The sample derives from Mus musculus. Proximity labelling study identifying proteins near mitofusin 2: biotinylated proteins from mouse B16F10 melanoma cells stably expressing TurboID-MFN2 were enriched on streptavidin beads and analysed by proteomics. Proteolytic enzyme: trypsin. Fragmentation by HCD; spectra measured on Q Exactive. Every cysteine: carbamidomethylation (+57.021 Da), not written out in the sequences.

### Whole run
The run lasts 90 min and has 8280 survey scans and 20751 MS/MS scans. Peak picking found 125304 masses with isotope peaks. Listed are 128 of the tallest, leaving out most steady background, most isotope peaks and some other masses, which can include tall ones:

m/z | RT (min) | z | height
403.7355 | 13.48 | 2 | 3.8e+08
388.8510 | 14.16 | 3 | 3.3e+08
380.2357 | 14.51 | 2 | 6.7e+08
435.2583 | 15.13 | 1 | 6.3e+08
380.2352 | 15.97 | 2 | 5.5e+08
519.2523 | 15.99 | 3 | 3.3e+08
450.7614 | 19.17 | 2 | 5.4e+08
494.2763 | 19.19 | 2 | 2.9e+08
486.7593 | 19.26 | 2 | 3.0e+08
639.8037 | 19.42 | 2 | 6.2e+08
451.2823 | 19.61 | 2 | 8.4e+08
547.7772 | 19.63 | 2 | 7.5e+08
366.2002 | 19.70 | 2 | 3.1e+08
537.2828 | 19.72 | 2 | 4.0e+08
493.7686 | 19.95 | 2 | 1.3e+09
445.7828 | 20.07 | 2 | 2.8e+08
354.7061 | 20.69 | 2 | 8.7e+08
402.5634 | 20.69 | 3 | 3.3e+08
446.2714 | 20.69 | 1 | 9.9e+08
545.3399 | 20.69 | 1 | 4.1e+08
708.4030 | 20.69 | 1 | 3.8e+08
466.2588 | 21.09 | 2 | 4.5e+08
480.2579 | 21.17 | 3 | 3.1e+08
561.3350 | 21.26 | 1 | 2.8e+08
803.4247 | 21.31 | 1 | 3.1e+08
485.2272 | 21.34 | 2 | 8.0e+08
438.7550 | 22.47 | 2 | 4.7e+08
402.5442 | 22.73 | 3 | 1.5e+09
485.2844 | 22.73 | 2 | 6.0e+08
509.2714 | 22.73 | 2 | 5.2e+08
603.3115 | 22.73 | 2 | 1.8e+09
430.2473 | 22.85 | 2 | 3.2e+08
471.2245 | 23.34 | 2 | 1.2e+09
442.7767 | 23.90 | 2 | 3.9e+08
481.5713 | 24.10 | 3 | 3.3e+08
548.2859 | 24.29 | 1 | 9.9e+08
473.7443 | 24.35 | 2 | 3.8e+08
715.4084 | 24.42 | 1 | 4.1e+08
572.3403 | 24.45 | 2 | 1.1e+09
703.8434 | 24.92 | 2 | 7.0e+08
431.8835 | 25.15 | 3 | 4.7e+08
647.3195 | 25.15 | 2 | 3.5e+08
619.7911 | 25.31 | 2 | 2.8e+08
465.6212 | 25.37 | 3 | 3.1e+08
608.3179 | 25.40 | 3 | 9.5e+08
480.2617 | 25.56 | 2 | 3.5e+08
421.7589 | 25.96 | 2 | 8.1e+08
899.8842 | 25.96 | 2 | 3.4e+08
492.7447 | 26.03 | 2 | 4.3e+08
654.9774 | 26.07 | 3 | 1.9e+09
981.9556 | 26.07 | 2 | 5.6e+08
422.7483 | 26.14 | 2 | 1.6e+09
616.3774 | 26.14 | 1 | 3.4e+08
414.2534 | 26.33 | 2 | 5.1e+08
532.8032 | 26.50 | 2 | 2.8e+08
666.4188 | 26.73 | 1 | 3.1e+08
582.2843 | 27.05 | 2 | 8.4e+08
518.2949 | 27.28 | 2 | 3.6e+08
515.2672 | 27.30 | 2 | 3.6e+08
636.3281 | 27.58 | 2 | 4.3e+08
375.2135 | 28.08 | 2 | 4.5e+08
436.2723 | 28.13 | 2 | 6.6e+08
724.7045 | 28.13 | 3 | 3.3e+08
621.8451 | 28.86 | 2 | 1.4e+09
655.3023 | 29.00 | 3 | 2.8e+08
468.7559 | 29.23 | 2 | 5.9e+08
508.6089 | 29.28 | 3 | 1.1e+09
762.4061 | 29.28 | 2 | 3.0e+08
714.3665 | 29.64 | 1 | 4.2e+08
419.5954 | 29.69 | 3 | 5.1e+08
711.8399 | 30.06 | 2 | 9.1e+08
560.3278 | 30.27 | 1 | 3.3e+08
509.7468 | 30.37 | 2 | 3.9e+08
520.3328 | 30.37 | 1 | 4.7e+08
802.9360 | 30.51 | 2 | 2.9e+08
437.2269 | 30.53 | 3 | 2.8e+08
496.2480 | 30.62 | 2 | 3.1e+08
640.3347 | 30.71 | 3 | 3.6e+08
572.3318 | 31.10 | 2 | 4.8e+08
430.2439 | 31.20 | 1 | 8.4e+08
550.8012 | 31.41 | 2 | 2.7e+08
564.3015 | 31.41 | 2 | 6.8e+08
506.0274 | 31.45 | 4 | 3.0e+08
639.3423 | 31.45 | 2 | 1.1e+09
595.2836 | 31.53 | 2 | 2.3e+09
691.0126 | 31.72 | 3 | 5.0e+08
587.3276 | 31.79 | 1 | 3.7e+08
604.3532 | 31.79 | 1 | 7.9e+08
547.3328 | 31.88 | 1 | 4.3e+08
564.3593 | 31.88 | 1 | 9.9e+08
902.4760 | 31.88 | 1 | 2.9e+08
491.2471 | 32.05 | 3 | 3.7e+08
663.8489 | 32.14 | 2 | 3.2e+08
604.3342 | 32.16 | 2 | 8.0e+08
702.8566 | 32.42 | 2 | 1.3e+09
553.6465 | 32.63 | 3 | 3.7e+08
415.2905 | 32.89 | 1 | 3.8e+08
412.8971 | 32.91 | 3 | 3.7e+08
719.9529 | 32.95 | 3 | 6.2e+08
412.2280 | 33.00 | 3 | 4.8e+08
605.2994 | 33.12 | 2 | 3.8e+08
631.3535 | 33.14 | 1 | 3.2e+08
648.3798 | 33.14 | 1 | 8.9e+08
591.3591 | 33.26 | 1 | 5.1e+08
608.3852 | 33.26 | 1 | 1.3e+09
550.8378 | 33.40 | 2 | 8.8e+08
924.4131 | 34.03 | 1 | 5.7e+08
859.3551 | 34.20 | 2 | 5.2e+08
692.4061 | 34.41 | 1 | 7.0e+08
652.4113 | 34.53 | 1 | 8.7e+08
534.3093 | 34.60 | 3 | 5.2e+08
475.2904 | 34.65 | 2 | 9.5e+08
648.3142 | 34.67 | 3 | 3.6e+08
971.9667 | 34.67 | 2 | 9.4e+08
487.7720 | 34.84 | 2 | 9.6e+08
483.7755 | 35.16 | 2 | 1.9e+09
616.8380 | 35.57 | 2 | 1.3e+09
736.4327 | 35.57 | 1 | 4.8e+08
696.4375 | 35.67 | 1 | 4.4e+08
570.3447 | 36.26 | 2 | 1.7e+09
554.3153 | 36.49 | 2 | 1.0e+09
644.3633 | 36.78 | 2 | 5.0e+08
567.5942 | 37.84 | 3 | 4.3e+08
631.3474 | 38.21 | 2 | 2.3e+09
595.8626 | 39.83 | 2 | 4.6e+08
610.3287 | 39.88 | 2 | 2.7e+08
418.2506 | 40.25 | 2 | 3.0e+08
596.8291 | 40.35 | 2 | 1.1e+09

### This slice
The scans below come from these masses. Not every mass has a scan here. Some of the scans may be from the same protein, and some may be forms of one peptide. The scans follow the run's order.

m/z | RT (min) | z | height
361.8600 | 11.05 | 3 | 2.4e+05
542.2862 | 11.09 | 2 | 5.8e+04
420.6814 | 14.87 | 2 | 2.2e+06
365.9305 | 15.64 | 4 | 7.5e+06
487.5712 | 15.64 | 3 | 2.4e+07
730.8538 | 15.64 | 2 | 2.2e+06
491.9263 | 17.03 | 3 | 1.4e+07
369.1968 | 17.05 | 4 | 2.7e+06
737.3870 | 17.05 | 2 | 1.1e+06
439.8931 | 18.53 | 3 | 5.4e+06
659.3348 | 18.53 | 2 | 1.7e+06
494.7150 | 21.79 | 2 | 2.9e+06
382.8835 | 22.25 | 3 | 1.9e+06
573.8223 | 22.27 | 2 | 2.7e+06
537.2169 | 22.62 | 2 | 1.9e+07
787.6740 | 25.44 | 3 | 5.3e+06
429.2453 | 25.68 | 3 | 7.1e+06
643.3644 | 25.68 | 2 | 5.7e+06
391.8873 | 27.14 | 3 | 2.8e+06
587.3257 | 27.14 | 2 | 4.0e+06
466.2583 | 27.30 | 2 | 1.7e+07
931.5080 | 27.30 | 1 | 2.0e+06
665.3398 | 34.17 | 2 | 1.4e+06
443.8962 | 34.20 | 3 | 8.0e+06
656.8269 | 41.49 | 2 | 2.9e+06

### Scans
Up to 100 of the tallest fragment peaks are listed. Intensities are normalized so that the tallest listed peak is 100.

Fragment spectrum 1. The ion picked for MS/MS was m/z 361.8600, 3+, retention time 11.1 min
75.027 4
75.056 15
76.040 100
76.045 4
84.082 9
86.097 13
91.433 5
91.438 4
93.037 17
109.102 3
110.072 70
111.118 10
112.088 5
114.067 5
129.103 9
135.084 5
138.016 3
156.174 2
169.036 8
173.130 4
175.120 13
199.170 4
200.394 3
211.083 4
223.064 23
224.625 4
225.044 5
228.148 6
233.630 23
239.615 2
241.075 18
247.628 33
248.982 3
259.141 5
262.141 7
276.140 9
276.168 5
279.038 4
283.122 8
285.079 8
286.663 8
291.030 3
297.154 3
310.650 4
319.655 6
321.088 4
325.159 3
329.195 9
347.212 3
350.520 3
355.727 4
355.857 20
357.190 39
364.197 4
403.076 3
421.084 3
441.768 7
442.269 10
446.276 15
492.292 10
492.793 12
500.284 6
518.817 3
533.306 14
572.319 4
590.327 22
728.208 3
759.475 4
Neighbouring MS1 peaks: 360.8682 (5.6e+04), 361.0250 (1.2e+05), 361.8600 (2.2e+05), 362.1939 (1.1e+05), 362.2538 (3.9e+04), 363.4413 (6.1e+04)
ID: RAEHGSGLTR
Probability: 99%
Fragment matches:
- 175.120: y1
- 276.168: y2
- 446.276: y4
- 533.306: y5
- 590.327: y6
- 364.197: y7^2
- 228.148: b2
- 357.190: b3
- 247.628: b4^2
- 276.140: b5^2
- 319.655: b6^2
- 259.141: y2-NH3
- 572.319: y6-H2O
- 286.663: y6-H2O^2
- 310.650: b6-H2O^2
- 329.195: a3
- 355.857: precursor-H2O^3
- 86.097: imm L/I
- 110.072: imm H
- 112.088: imm R-NH3

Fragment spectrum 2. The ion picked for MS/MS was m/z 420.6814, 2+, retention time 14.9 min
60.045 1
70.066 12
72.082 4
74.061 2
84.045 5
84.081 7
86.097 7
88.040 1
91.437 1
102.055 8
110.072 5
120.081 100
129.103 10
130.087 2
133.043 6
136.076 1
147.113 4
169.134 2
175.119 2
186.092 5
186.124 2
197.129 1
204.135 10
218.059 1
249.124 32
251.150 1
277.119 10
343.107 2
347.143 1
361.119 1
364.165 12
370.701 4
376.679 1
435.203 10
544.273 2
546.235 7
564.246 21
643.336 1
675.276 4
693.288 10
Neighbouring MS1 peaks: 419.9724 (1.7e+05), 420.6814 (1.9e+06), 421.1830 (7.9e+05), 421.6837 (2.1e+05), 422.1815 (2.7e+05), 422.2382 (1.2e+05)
ID: FEEACGK
Probability: 99%
Fragment matches:
- 147.113: y1
- 204.135: y2
- 364.165: y3
- 435.203: y4
- 564.246: y5
- 693.288: y6
- 277.119: b2
- 129.103: y1-H2O
- 130.087: y1-NH3
- 186.124: y2-H2O
- 546.235: y5-H2O
- 675.276: y6-H2O
- 249.124: a2
- 218.059: int CG
- 343.107: int EAC-H2O
- 361.119: int EAC
- 84.045: imm E-H2O
- 84.081: imm K-NH3
- 102.055: imm E
- 120.081: imm F
- 133.043: imm C(cam)

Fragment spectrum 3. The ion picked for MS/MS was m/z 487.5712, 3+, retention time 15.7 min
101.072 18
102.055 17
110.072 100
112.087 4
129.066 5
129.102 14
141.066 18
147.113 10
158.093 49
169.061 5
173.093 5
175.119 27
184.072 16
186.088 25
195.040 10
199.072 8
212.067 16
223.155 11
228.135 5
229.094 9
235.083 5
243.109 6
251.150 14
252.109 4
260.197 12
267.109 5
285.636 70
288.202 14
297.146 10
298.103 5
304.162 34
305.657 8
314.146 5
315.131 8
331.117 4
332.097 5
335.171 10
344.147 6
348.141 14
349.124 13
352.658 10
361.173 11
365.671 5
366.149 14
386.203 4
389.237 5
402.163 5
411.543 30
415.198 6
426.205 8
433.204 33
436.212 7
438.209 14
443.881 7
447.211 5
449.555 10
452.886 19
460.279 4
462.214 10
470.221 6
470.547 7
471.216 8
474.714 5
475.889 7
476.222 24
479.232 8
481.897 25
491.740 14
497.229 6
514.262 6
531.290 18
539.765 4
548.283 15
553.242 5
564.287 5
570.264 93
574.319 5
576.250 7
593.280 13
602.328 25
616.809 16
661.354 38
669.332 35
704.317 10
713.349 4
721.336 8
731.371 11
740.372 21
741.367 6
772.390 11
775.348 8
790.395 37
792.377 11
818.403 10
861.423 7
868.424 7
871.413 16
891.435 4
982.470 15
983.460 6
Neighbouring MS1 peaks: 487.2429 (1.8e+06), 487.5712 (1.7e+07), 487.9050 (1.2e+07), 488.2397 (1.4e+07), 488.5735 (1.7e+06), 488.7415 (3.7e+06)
ID: NNHLNQAVHEER
Probability: 99%
Fragment matches:
- 175.119: y1
- 304.162: y2
- 433.204: y3
- 570.264: y4
- 285.636: y4^2
- 669.332: y5
- 335.171: y5^2
- 740.372: y6
- 868.424: y7
- 982.470: y8
- 491.740: y8^2
- 548.283: y9^2
- 616.809: y10^2
- 411.543: y10^3
- 449.555: y11^3
- 229.094: b2
- 366.149: b3
- 479.232: b4
- 593.280: b5
- 297.146: b5^2
- 721.336: b6
- 361.173: b6^2
- 792.377: b7
- 891.435: b8
- 158.093: y1-NH3
- 415.198: y3-H2O
- 553.242: y4-NH3
- 426.205: y7-NH3^2
- 539.765: y9-NH3^2
- 212.067: b2-NH3
- 348.141: b3-H2O
- 349.124: b3-NH3
- 462.214: b4-NH3
- 576.250: b5-NH3
- 704.317: b6-NH3
- 352.658: b6-NH3^2
- 775.348: b7-NH3
- 481.897: precursor-NH3^3
- 223.155: int HL-CO
- 228.135: int LN
- 243.109: int NQ
- 251.150: int HL
- 252.109: int NH
- 267.109: int HE
- 314.146: int NQA
- 101.072: imm Q
- 102.055: imm E
- 110.072: imm H
- 112.087: imm R-NH3
Likely interfering peptide: KEQQQSEANELR, charge 3, m/z 487.24; its peaks: y2 288.202, b3 386.203, b4 514.262, y4 531.290, y5 602.328, y6 731.371, y7 818.403

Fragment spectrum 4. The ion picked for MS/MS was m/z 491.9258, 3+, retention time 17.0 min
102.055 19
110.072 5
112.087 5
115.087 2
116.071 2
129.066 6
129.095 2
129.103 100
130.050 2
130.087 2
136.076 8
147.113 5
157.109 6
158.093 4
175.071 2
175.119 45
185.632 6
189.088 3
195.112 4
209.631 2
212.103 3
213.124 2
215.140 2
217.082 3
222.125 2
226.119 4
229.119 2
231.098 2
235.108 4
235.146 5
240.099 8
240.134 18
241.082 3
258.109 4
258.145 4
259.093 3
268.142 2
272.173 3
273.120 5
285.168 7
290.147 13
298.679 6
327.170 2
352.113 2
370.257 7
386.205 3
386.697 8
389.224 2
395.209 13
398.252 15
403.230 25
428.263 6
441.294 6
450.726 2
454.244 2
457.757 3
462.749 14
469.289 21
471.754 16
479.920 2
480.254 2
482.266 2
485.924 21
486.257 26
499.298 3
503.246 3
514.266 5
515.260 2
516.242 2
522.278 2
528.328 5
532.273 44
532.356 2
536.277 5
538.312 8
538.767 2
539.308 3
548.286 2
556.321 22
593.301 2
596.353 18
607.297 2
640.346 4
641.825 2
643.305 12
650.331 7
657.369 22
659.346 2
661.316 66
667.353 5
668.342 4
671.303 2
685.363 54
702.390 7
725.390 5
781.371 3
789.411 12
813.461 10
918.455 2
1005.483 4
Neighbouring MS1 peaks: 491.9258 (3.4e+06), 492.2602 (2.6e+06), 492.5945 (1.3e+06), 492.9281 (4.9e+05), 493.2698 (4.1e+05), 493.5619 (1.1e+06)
ID: RQIASEKEEIDR
Probability: 99%
Fragment matches:
- 175.119: y1
- 290.147: y2
- 403.230: y3
- 532.273: y4
- 661.316: y5
- 789.411: y6
- 395.209: y6^2
- 918.455: y7
- 1005.483: y8
- 503.246: y8^2
- 538.767: y9^2
- 285.168: b2
- 398.252: b3
- 469.289: b4
- 235.146: b4^2
- 556.321: b5
- 685.363: b6
- 813.461: b7
- 471.754: b8^2
- 536.277: b9^2
- 650.331: b11^2
- 157.109: y1-H2O
- 158.093: y1-NH3
- 273.120: y2-NH3
- 386.205: y3-NH3
- 514.266: y4-H2O
- 643.305: y5-H2O
- 386.697: y6-NH3^2
- 450.726: y7-H2O^2
- 268.142: b2-NH3
- 538.312: b5-H2O
- 667.353: b6-H2O
- 668.342: b6-NH3
- 462.749: b8-H2O^2
- 370.257: a3
- 441.294: a4
- 528.328: a5
- 657.369: a6
- 485.924: precursor-H2O^3
- 486.257: precursor-NH3^3
- 189.088: int SE-CO
- 217.082: int SE
- 229.119: int ID
- 231.098: int EE-CO
- 240.134: int EK-H2O
- 241.082: int EE-H2O
- 258.145: int EK
- 259.093: int EE
- 102.055: imm E
- 112.087: imm R-NH3

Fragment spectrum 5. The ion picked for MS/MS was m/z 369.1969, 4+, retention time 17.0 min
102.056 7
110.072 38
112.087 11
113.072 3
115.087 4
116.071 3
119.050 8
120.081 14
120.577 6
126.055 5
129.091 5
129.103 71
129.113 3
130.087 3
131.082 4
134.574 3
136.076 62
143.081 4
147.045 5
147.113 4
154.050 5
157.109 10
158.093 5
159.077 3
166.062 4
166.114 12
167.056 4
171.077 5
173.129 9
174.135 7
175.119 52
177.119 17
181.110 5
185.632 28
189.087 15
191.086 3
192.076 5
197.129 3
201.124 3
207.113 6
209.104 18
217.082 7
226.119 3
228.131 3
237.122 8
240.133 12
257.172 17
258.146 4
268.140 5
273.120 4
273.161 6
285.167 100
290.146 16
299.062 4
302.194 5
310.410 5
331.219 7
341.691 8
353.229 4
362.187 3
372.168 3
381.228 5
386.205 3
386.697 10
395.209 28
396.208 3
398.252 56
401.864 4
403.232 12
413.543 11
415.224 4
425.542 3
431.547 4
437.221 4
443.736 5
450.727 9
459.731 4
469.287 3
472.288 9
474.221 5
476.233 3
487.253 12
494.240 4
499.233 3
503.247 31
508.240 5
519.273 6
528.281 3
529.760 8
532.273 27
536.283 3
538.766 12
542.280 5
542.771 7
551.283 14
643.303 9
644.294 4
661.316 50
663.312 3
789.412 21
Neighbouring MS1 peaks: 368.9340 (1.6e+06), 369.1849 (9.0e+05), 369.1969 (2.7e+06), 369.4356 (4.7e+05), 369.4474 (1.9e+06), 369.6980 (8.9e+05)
The same neutral mass as scan 4, in a different charge state and at about the same time. Shared peaks include that scan's y2, y3, y4, y5, y6, y6^2, y8^2 and y9^2.
ID: RQIASEKEEIDR
Probability: 99%
Fragment matches:
- 175.119: y1
- 290.146: y2
- 403.232: y3
- 532.273: y4
- 661.316: y5
- 789.412: y6
- 395.209: y6^2
- 459.731: y7^2
- 503.247: y8^2
- 538.766: y9^2
- 285.167: b2
- 398.252: b3
- 469.287: b4
- 157.109: y1-H2O
- 158.093: y1-NH3
- 273.120: y2-NH3
- 386.205: y3-NH3
- 643.303: y5-H2O
- 644.294: y5-NH3
- 386.697: y6-NH3^2
- 450.727: y7-H2O^2
- 494.240: y8-H2O^2
- 529.760: y9-H2O^2
- 268.140: b2-NH3
- 134.574: b2-NH3^2
- 381.228: b3-NH3
- 129.113: a1
- 257.172: a2
- 131.082: int AS-CO
- 159.077: int AS
- 189.087: int SE-CO
- 217.082: int SE
- 240.133: int EK-H2O
- 258.146: int EK
- 474.221: int SEKE
- 102.056: imm E
- 112.087: imm R-NH3

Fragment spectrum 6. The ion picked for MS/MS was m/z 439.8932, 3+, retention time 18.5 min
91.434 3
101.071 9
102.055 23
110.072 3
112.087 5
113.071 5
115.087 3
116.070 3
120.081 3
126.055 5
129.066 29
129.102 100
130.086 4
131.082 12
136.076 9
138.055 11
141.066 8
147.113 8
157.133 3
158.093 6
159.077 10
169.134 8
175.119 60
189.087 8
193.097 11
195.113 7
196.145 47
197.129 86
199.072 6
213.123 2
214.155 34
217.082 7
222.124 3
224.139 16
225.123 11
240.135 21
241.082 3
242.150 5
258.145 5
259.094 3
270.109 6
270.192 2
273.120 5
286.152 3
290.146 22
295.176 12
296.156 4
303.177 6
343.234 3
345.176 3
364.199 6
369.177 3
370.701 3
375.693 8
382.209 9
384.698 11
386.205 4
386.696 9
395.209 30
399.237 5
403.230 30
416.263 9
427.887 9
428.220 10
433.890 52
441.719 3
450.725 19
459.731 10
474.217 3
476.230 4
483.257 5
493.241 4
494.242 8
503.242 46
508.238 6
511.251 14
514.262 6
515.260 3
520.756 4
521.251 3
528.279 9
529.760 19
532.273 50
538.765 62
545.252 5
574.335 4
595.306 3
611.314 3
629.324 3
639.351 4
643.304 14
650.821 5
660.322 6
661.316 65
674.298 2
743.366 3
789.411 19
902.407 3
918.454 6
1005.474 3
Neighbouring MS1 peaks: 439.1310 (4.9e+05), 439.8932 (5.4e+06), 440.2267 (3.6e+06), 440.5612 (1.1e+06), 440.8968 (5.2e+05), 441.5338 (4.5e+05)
Against scan 4, this peptide measures about 156.10 Da lighter. Shared peaks include that scan's y3, y4, y5, y6, y6^2, y7, y8^2 and y9^2. Moved by the same mass: that scan's b3 to 242.150 (b2 here).
ID: QIASEKEEIDR
Probability: 99%
Fragment matches:
- 175.119: y1
- 290.146: y2
- 403.230: y3
- 532.273: y4
- 661.316: y5
- 789.411: y6
- 395.209: y6^2
- 918.454: y7
- 459.731: y7^2
- 503.242: y8^2
- 538.765: y9^2
- 595.306: y10^2
- 242.150: b2
- 158.093: y1-NH3
- 273.120: y2-NH3
- 386.205: y3-NH3
- 514.262: y4-H2O
- 643.304: y5-H2O
- 386.696: y6-NH3^2
- 450.725: y7-H2O^2
- 494.242: y8-H2O^2
- 529.760: y9-H2O^2
- 224.139: b2-H2O
- 225.123: b2-NH3
- 295.176: b3-H2O
- 382.209: b4-H2O
- 511.251: b5-H2O
- 639.351: b6-H2O
- 384.698: b7-H2O^2
- 101.071: a1
- 214.155: a2
- 433.890: precursor-H2O^3
- 131.082: int AS-CO
- 141.066: int AS-H2O
- 159.077: int AS
- 189.087: int SE-CO
- 199.072: int SE-H2O
- 217.082: int SE
- 240.135: int EK-H2O
- 241.082: int EE-H2O
- 258.145: int EK
- 259.094: int EE
- 345.176: int SEK
- 474.217: int SEKE
- 102.055: imm E
- 112.087: imm R-NH3

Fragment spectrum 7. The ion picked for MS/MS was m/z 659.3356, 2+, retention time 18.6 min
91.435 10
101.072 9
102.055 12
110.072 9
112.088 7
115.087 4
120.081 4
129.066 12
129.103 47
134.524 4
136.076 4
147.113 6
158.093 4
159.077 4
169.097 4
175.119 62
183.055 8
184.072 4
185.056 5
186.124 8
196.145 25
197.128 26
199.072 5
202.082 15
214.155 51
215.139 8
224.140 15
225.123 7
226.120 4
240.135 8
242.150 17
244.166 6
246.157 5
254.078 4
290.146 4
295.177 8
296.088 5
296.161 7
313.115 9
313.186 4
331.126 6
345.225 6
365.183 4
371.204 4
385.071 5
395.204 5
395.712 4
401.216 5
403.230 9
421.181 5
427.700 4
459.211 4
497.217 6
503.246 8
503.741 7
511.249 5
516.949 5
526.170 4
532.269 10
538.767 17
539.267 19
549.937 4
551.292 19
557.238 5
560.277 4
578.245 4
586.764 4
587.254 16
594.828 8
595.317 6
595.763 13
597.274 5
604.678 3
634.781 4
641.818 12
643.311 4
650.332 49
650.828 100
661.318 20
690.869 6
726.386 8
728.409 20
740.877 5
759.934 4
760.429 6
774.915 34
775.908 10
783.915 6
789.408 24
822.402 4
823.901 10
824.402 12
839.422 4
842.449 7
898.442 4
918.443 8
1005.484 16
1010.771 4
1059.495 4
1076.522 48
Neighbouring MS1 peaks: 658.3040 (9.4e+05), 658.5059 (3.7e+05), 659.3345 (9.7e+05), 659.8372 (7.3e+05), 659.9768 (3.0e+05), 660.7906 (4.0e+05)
The same neutral mass as scan 6, at another charge and at about the same time. Recurring here: that scan's y4, y5, y6, y6^2, y7, y8^2, y9^2 and y10^2.
ID: QIASEKEEIDR
Probability: 99%
Fragment matches:
- 175.119: y1
- 290.146: y2
- 403.230: y3
- 532.269: y4
- 661.318: y5
- 789.408: y6
- 395.204: y6^2
- 918.443: y7
- 1005.484: y8
- 503.246: y8^2
- 1076.522: y9
- 538.767: y9^2
- 595.317: y10^2
- 242.150: b2
- 313.186: b3
- 158.093: y1-NH3
- 643.311: y5-H2O
- 1059.495: y9-NH3
- 224.140: b2-H2O
- 225.123: b2-NH3
- 295.177: b3-H2O
- 296.161: b3-NH3
- 511.249: b5-H2O
- 101.072: a1
- 214.155: a2
- 650.332: precursor-H2O^2
- 650.828: precursor-NH3^2
- 159.077: int AS
- 102.055: imm E
- 112.088: imm R-NH3
- 539.267: y9^2 M+1

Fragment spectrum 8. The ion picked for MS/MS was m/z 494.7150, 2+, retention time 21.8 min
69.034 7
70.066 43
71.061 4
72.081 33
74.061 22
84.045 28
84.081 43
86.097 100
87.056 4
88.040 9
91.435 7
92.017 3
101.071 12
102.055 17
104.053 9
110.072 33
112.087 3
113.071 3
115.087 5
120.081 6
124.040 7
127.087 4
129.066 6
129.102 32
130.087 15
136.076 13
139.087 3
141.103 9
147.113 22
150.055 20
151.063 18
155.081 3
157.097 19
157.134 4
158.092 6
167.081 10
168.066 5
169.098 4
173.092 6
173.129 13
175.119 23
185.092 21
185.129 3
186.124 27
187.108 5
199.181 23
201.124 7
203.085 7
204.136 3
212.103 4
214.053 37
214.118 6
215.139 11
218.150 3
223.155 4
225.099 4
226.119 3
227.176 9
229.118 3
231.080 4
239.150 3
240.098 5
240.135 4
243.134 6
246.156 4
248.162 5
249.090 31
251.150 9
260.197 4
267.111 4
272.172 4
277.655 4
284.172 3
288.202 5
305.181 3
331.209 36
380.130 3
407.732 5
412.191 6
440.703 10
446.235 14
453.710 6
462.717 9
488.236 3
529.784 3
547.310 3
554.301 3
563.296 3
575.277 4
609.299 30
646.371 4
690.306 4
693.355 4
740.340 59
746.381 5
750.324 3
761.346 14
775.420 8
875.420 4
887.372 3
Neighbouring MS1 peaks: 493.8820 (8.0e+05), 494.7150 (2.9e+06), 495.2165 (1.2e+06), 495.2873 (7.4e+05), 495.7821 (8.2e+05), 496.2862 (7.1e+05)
ID: TM(ox)MYDGVR
Probability: 99%
Fragment matches:
- 175.119: y1
- 331.209: y3
- 446.235: y4
- 609.299: y5
- 740.340: y6
- 887.372: y7
- 249.090: b2
- 380.130: b3
- 158.092: y1-NH3
- 185.092: b2-CH4SO
- 231.080: b2-H2O
- 74.061: a1
- 462.717: precursor-CH4SO^2
- 72.081: imm V
- 88.040: imm D
- 104.053: imm M
- 112.087: imm R-NH3
- 136.076: imm Y

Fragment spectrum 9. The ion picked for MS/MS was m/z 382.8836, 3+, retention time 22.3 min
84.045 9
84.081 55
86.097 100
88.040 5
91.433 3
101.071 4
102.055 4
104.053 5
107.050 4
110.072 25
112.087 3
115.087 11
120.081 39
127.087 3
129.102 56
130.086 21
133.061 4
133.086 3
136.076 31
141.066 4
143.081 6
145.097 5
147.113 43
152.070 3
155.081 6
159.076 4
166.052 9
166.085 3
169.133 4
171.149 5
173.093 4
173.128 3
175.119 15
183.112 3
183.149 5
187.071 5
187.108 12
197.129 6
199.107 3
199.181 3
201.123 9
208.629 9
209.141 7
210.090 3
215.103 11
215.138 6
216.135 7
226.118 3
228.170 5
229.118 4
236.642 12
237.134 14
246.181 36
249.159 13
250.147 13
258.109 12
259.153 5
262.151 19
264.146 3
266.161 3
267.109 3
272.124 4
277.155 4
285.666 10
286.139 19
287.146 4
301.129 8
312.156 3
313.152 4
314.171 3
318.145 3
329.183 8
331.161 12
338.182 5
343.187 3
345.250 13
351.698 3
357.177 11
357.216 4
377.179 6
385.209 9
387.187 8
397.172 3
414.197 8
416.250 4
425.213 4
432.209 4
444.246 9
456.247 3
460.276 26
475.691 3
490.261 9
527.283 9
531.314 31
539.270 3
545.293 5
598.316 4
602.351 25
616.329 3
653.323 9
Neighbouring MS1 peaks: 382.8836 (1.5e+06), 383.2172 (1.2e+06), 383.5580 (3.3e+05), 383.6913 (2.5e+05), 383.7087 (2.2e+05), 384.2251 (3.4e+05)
ID: SKDLTAADVVK
Probability: 99%
Fragment matches:
- 147.113: y1
- 246.181: y2
- 345.250: y3
- 173.128: y3^2
- 460.276: y4
- 531.314: y5
- 266.161: y5^2
- 602.351: y6
- 216.135: b2
- 331.161: b3
- 166.085: b3^2
- 444.246: b4
- 545.293: b5
- 616.329: b6
- 129.102: y1-H2O
- 130.086: y1-NH3
- 228.170: y2-H2O
- 199.107: b2-NH3
- 313.152: b3-H2O
- 527.283: b5-H2O
- 264.146: b5-H2O^2
- 598.316: b6-H2O
- 416.250: a4
- 258.109: int AAD
- 286.139: int ADV
- 314.171: int DVV
- 357.177: int AADV
- 357.216: int KDL
- 385.209: int ADVV
- 84.081: imm K-NH3
- 86.097: imm L/I
- 88.040: imm D

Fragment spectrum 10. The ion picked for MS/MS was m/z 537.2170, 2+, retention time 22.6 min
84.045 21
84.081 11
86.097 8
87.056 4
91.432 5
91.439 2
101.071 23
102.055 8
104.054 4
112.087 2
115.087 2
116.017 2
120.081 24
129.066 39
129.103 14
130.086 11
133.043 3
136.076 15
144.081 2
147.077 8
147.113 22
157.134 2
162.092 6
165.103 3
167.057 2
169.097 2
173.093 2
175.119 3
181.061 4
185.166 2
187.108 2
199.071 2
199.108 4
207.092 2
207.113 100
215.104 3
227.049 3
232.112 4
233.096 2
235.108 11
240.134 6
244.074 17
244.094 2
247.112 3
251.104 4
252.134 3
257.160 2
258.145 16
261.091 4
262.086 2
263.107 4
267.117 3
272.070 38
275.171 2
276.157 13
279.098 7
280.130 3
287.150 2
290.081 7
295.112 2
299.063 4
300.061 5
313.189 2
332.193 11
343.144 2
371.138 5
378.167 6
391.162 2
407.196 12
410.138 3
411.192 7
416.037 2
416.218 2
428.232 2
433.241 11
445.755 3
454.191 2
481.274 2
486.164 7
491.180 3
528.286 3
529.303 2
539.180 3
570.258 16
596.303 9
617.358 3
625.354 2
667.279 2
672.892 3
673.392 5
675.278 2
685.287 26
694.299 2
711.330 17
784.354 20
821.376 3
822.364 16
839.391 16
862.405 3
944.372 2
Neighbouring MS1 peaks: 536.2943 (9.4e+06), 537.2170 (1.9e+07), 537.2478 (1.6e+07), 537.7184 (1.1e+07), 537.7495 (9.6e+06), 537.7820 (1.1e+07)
ID: ECVDYMEK
Probability: 99%
Fragment matches:
- 147.113: y1
- 276.157: y2
- 407.196: y3
- 570.258: y4
- 685.287: y5
- 343.144: y5^2
- 784.354: y6
- 290.081: b2
- 129.103: y1-H2O
- 130.086: y1-NH3
- 258.145: y2-H2O
- 667.279: y5-H2O
- 272.070: b2-H2O
- 371.138: b3-H2O
- 486.164: b4-H2O
- 102.055: a1
- 262.086: a2
- 378.167: int VDY
- 410.138: int DYM
- 539.180: int DYME
- 84.045: imm E-H2O
- 84.081: imm K-NH3
- 104.054: imm M
- 133.043: imm C(cam)
- 136.076: imm Y
Likely interfering peptide: SFQDYTGQK, charge 2, m/z 537.25; its peaks: b2 235.108, y2 275.171, y3 332.193, y4 433.241, y5 596.303, y6 711.330, y7 839.391

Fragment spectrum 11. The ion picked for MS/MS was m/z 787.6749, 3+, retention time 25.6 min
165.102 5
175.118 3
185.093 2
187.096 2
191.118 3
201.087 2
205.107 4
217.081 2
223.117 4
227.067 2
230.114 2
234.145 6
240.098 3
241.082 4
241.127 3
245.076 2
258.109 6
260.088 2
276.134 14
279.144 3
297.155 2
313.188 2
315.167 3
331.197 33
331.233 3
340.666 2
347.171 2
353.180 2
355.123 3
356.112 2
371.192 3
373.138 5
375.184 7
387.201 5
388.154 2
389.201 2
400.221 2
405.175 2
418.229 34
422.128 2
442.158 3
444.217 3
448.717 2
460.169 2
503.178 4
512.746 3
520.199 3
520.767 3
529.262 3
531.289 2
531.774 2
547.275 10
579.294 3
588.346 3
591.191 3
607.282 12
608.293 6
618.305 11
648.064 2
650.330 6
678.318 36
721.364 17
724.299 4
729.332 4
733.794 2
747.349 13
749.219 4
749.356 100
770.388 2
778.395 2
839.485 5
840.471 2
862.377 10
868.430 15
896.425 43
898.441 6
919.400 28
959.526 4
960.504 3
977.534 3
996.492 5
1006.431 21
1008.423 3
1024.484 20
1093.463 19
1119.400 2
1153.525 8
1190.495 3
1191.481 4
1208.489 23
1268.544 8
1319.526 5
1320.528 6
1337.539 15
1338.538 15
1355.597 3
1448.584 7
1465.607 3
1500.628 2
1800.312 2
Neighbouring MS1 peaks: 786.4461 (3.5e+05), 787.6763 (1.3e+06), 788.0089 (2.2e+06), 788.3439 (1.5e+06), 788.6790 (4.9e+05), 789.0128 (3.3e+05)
ID: RTEGYAAFQEDSSGDEAESPSK
Probability: 99%
Fragment matches:
- 234.145: y2
- 331.197: y3
- 418.229: y4
- 547.275: y5
- 618.305: y6
- 747.349: y7
- 862.377: y8
- 919.400: y9
- 1006.431: y10
- 1093.463: y11
- 1208.489: y12
- 1337.539: y13
- 387.201: b3
- 444.217: b4
- 607.282: b5
- 678.318: b6
- 749.356: b7
- 375.184: b7^2
- 896.425: b8
- 448.717: b8^2
- 1024.484: b9
- 512.746: b9^2
- 1153.525: b10
- 1268.544: b11
- 1355.597: b12
- 313.188: y3-H2O
- 400.221: y4-H2O
- 529.262: y5-H2O
- 1319.526: y13-H2O
- 724.299: y14-H2O^2
- 241.127: b2-NH3
- 721.364: a7
- 868.430: a8
- 996.492: a9
- 185.093: int SP
- 201.087: int EA
- 217.081: int ES
- 227.067: int ED-H2O
- 230.114: int QE-CO
- 240.098: int QE-H2O
- 245.076: int ED
- 258.109: int QE
- 260.088: int SGD
- 276.134: int FQ
- 347.171: int AFQ
- 405.175: int FQE
- 460.169: int QEDS
- 1320.528: y13-H2O M+1
- 1338.538: y13 M+1

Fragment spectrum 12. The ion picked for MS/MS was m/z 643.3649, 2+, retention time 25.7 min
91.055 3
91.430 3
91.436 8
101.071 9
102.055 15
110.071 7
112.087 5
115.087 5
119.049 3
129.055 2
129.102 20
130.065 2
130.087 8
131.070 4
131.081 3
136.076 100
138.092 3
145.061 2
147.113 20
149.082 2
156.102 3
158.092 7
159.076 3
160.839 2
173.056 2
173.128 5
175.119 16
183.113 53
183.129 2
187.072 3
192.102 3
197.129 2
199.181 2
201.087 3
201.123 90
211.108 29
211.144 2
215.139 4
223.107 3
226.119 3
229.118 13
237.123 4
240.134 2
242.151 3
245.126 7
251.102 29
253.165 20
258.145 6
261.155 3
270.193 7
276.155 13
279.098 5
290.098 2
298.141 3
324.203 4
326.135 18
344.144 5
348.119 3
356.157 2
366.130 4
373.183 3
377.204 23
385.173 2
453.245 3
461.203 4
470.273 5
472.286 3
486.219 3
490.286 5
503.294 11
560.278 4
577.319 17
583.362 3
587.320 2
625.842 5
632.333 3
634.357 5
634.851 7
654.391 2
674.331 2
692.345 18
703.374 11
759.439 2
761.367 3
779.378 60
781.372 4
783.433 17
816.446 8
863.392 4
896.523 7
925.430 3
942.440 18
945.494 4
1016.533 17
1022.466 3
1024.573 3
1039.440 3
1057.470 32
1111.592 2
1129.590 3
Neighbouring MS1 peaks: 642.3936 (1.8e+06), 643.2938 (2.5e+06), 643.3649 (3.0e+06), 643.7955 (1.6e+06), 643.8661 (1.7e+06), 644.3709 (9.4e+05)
ID: LRAEIAEIQSR
Probability: 99%
Fragment matches:
- 175.119: y1
- 503.294: y4
- 632.333: y5
- 703.374: y6
- 816.446: y7
- 945.494: y8
- 1016.533: y9
- 270.193: b2
- 470.273: b4
- 583.362: b5
- 654.391: b6
- 783.433: b7
- 896.523: b8
- 1024.573: b9
- 1111.592: b10
- 158.092: y1-NH3
- 245.126: y2-NH3
- 373.183: y3-NH3
- 253.165: b2-NH3
- 324.203: b3-NH3
- 453.245: b4-NH3
- 634.357: precursor-H2O^2
- 634.851: precursor-NH3^2
- 101.071: imm Q
- 102.055: imm E
- 112.087: imm R-NH3
Likely interfering peptide: EVDYSDSLTEK, charge 2, m/z 643.29; its peaks: y1 147.113, b2 229.118, y2 276.155, b3 344.144, y3 377.204, y4 490.286, y5 577.319, y6 692.345, y7 779.378, y8 942.440, y9 1057.470

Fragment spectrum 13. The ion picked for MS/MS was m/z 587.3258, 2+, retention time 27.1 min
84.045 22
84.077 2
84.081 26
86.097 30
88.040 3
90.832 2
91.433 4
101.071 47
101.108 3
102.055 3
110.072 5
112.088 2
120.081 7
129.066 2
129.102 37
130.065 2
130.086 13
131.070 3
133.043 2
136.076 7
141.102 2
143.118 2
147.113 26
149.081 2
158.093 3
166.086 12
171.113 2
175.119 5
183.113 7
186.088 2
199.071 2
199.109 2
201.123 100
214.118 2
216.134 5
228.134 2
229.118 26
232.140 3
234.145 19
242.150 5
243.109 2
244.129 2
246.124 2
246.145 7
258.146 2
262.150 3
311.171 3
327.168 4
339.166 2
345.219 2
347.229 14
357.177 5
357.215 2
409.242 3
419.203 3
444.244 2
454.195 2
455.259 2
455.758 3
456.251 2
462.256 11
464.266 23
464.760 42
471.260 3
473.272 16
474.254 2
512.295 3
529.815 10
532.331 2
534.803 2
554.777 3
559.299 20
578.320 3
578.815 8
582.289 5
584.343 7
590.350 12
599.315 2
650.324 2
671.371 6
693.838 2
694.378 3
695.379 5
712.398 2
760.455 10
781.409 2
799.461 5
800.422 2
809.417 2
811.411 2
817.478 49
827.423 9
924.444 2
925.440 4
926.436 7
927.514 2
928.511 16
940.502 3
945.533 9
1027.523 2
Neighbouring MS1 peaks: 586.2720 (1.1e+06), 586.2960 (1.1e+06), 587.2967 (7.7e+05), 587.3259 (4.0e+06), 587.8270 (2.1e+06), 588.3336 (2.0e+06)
ID: DLQGGIKDLSK
Probability: 99%
Fragment matches:
- 147.113: y1
- 234.145: y2
- 347.229: y3
- 462.256: y4
- 590.350: y5
- 760.455: y7
- 817.478: y8
- 409.242: y8^2
- 945.533: y9
- 473.272: y9^2
- 529.815: y10^2
- 229.118: b2
- 357.177: b3
- 712.398: b7
- 827.423: b8
- 940.502: b9
- 129.102: y1-H2O
- 130.086: y1-NH3
- 216.134: y2-H2O
- 444.244: y4-H2O
- 799.461: y8-H2O
- 928.511: y9-NH3
- 464.266: y9-H2O^2
- 464.760: y9-NH3^2
- 339.166: b3-H2O
- 454.195: b5-NH3
- 695.379: b7-NH3
- 809.417: b8-H2O
- 88.040: a1
- 201.123: a2
- 578.320: precursor-H2O^2
- 578.815: precursor-NH3^2
- 143.118: int GI-CO
- 158.093: int QG-CO
- 171.113: int GI
- 186.088: int QG
- 228.134: int GGI
- 242.150: int LQ
- 243.109: int QGG
- 244.129: int KD
- 357.215: int IKD
- 84.045: imm Q-NH3
- 84.081: imm K-NH3
- 86.097: imm L/I
- 101.071: imm Q
- 101.108: imm K

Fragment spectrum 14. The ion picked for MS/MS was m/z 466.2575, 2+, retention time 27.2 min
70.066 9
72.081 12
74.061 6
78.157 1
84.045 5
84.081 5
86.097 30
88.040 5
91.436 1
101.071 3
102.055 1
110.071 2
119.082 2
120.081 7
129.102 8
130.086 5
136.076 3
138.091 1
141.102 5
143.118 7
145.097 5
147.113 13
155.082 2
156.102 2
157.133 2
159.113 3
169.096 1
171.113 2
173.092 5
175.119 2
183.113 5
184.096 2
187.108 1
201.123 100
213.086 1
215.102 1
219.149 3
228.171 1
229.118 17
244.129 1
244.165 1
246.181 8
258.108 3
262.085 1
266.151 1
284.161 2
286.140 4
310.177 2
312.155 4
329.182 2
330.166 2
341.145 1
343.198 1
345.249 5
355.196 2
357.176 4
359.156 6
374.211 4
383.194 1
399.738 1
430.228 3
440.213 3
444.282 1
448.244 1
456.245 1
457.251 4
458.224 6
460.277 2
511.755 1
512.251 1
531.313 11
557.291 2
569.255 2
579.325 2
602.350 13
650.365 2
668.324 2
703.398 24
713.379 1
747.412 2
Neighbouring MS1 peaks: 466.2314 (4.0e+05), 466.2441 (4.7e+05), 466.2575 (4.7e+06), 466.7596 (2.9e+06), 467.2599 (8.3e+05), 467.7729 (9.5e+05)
Against scan 9, the neutral mass is about 215.13 Da lighter. The peaks in common include scan 9's y1, y2, y3, y4, y5 and y6. Moved by the same mass: that scan's b4 to 229.118 (b2 here), b5 to 330.166 (b3 here).
ID: DLTAADVVK
Probability: 99%
Fragment matches:
- 147.113: y1
- 246.181: y2
- 345.249: y3
- 460.277: y4
- 531.313: y5
- 602.350: y6
- 703.398: y7
- 229.118: b2
- 330.166: b3
- 129.102: y1-H2O
- 130.086: y1-NH3
- 228.171: y2-H2O
- 343.198: y7-H2O^2
- 399.738: y8-H2O^2
- 312.155: b3-H2O
- 383.194: b4-H2O
- 569.255: b6-H2O
- 668.324: b7-H2O
- 88.040: a1
- 201.123: a2
- 457.251: precursor-H2O^2
- 145.097: int TA-CO
- 155.082: int TA-H2O
- 173.092: int TA
- 187.108: int DV-CO
- 215.102: int DV
- 244.129: int TAA
- 258.108: int AAD
- 286.140: int ADV
- 357.176: int AADV
- 359.156: int TAAD
- 72.081: imm V
- 74.061: imm T
- 84.081: imm K-NH3
- 86.097: imm L/I

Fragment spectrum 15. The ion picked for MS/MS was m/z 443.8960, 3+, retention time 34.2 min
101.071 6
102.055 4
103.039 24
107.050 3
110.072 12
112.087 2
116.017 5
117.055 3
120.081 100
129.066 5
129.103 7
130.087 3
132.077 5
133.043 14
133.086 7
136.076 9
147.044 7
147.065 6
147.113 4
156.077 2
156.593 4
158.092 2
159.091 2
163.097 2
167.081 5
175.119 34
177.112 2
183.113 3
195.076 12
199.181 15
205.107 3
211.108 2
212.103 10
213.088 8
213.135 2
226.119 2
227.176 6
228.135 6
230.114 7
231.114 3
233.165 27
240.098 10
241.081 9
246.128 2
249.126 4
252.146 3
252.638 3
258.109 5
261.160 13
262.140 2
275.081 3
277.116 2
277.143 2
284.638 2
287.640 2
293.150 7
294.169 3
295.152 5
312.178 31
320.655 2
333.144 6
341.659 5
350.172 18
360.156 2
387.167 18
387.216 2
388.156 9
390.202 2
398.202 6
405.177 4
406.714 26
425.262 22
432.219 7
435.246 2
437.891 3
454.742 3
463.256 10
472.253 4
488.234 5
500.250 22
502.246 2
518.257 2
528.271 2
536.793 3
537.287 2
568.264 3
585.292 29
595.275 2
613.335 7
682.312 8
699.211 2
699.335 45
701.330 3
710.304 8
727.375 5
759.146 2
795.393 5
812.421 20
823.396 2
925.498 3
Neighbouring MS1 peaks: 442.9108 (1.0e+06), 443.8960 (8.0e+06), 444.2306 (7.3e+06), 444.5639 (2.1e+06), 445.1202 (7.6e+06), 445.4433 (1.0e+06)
ID: QEFLLNCLHR
Probability: 99%
Fragment matches:
- 175.119: y1
- 312.178: y2
- 156.593: y2^2
- 425.262: y3
- 213.135: y3^2
- 585.292: y4
- 293.150: y4^2
- 699.335: y5
- 350.172: y5^2
- 812.421: y6
- 406.714: y6^2
- 925.498: y7
- 463.256: y7^2
- 536.793: y8^2
- 258.109: b2
- 405.177: b3
- 518.257: b4
- 158.092: y1-NH3
- 294.169: y2-H2O
- 295.152: y2-NH3
- 568.264: y4-NH3
- 284.638: y4-NH3^2
- 682.312: y5-NH3
- 341.659: y5-NH3^2
- 795.393: y6-NH3
- 398.202: y6-NH3^2
- 454.742: y7-NH3^2
- 240.098: b2-H2O
- 241.081: b2-NH3
- 387.167: b3-H2O
- 500.250: b4-H2O
- 613.335: b5-H2O
- 727.375: b6-H2O
- 101.071: a1
- 230.114: a2
- 437.891: precursor-H2O^3
- 199.181: int LL-CO
- 227.176: int LL
- 228.135: int LN
- 233.165: int FL-CO
- 261.160: int FL
- 275.081: int NC
- 277.116: int EF
- 390.202: int EFL
- 102.055: imm E
- 110.072: imm H
- 112.087: imm R-NH3
- 120.081: imm F
- 133.043: imm C(cam)

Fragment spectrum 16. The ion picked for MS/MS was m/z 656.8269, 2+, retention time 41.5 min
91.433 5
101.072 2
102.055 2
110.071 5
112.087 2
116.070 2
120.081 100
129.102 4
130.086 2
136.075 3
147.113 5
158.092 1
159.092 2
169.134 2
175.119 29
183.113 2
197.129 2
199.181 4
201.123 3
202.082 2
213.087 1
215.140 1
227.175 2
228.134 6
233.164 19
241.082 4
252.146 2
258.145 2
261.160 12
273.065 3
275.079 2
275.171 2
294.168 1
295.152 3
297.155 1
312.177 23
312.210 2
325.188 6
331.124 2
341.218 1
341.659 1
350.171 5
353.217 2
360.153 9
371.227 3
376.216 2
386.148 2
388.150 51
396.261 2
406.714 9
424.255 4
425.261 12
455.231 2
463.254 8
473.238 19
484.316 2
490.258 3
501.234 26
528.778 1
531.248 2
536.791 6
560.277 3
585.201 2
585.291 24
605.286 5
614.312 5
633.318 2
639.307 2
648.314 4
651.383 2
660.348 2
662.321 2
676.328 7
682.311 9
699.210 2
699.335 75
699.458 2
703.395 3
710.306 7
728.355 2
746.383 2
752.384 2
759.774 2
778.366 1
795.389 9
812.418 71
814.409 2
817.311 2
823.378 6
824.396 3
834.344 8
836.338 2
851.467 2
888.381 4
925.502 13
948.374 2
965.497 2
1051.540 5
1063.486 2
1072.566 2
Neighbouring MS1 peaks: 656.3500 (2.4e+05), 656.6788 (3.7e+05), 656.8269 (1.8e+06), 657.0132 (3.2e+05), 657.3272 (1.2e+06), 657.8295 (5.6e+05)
Compared with scan 15, this peptide measures about 17.03 Da lighter. The peaks in common include scan 15's y4, y5, y5^2, y6, y6^2, y7, y7^2 and y8^2. Shifted by that mass: scan 15's b2 to 241.082, b3 to 388.150, b4 to 501.234.
ID: (pyro)-QEFLLNCLHR
Probability: 99%
Fragment matches:
- 175.119: y1
- 312.177: y2
- 425.261: y3
- 585.291: y4
- 699.335: y5
- 350.171: y5^2
- 812.418: y6
- 406.714: y6^2
- 925.502: y7
- 463.254: y7^2
- 1072.566: y8
- 536.791: y8^2
- 241.082: b2
- 388.150: b3
- 501.234: b4
- 614.312: b5
- 728.355: b6
- 158.092: y1-NH3
- 294.168: y2-H2O
- 295.152: y2-NH3
- 682.311: y5-NH3
- 341.659: y5-NH3^2
- 795.389: y6-NH3
- 213.087: a2
- 360.153: a3
- 473.238: a4
- 648.314: precursor-NH3^2
- 199.181: int LL-CO
- 227.175: int LL
- 228.134: int LN
- 233.164: int FL-CO
- 261.160: int FL
- 275.079: int NC
- 341.218: int LLN
- 101.072: imm Q
- 102.055: imm E
- 110.071: imm H
- 112.087: imm R-NH3
- 120.081: imm F

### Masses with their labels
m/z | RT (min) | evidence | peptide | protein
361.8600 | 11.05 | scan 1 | RAEHGSGLTR | Ralbp1
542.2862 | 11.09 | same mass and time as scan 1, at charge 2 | RAEHGSGLTR | Ralbp1
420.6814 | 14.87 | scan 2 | FEEACGK | Ralbp1
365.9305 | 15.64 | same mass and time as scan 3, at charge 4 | NNHLNQAVHEER | Ralbp1
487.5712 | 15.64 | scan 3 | NNHLNQAVHEER | Ralbp1
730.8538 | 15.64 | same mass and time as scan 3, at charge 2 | NNHLNQAVHEER | Ralbp1
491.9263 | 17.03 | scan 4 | RQIASEKEEIDR | Ralbp1
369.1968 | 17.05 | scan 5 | RQIASEKEEIDR | Ralbp1
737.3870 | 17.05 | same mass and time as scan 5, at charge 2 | RQIASEKEEIDR | Ralbp1
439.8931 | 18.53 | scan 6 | QIASEKEEIDR | Ralbp1
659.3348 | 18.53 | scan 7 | QIASEKEEIDR | Ralbp1
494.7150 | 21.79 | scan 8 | TM(ox)MYDGVR | Ralbp1
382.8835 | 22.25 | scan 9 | SKDLTAADVVK | Ralbp1
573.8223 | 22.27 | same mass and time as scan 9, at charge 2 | SKDLTAADVVK | Ralbp1
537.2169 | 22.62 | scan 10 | ECVDYMEK | Ralbp1
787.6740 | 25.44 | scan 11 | RTEGYAAFQEDSSGDEAESPSK | Ralbp1
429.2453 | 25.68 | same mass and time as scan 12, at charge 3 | LRAEIAEIQSR | Ralbp1
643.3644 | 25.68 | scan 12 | LRAEIAEIQSR | Ralbp1
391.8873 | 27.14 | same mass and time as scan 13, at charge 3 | DLQGGIKDLSK | Ralbp1
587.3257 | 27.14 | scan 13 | DLQGGIKDLSK | Ralbp1
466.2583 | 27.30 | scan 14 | DLTAADVVK | Ralbp1
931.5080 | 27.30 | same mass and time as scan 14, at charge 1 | DLTAADVVK | Ralbp1
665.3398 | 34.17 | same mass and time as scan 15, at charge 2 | QEFLLNCLHR | Ralbp1
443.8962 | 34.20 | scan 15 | QEFLLNCLHR | Ralbp1
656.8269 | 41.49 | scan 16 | (pyro)-QEFLLNCLHR | Ralbp1

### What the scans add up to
- Scans 1, 2, 3, 4, 5, 6, 7, 8, 9, 10, 11, 12, 13, 14, 15 and 16: 13 peptides of RalA-binding protein 1 (Ralbp1, Q62172). These scans cover residues 17-26, 81-102, 151-161, 201-208, 215-222, 287-293, 405-425, 505-527 and 570-581 of its 648 residues.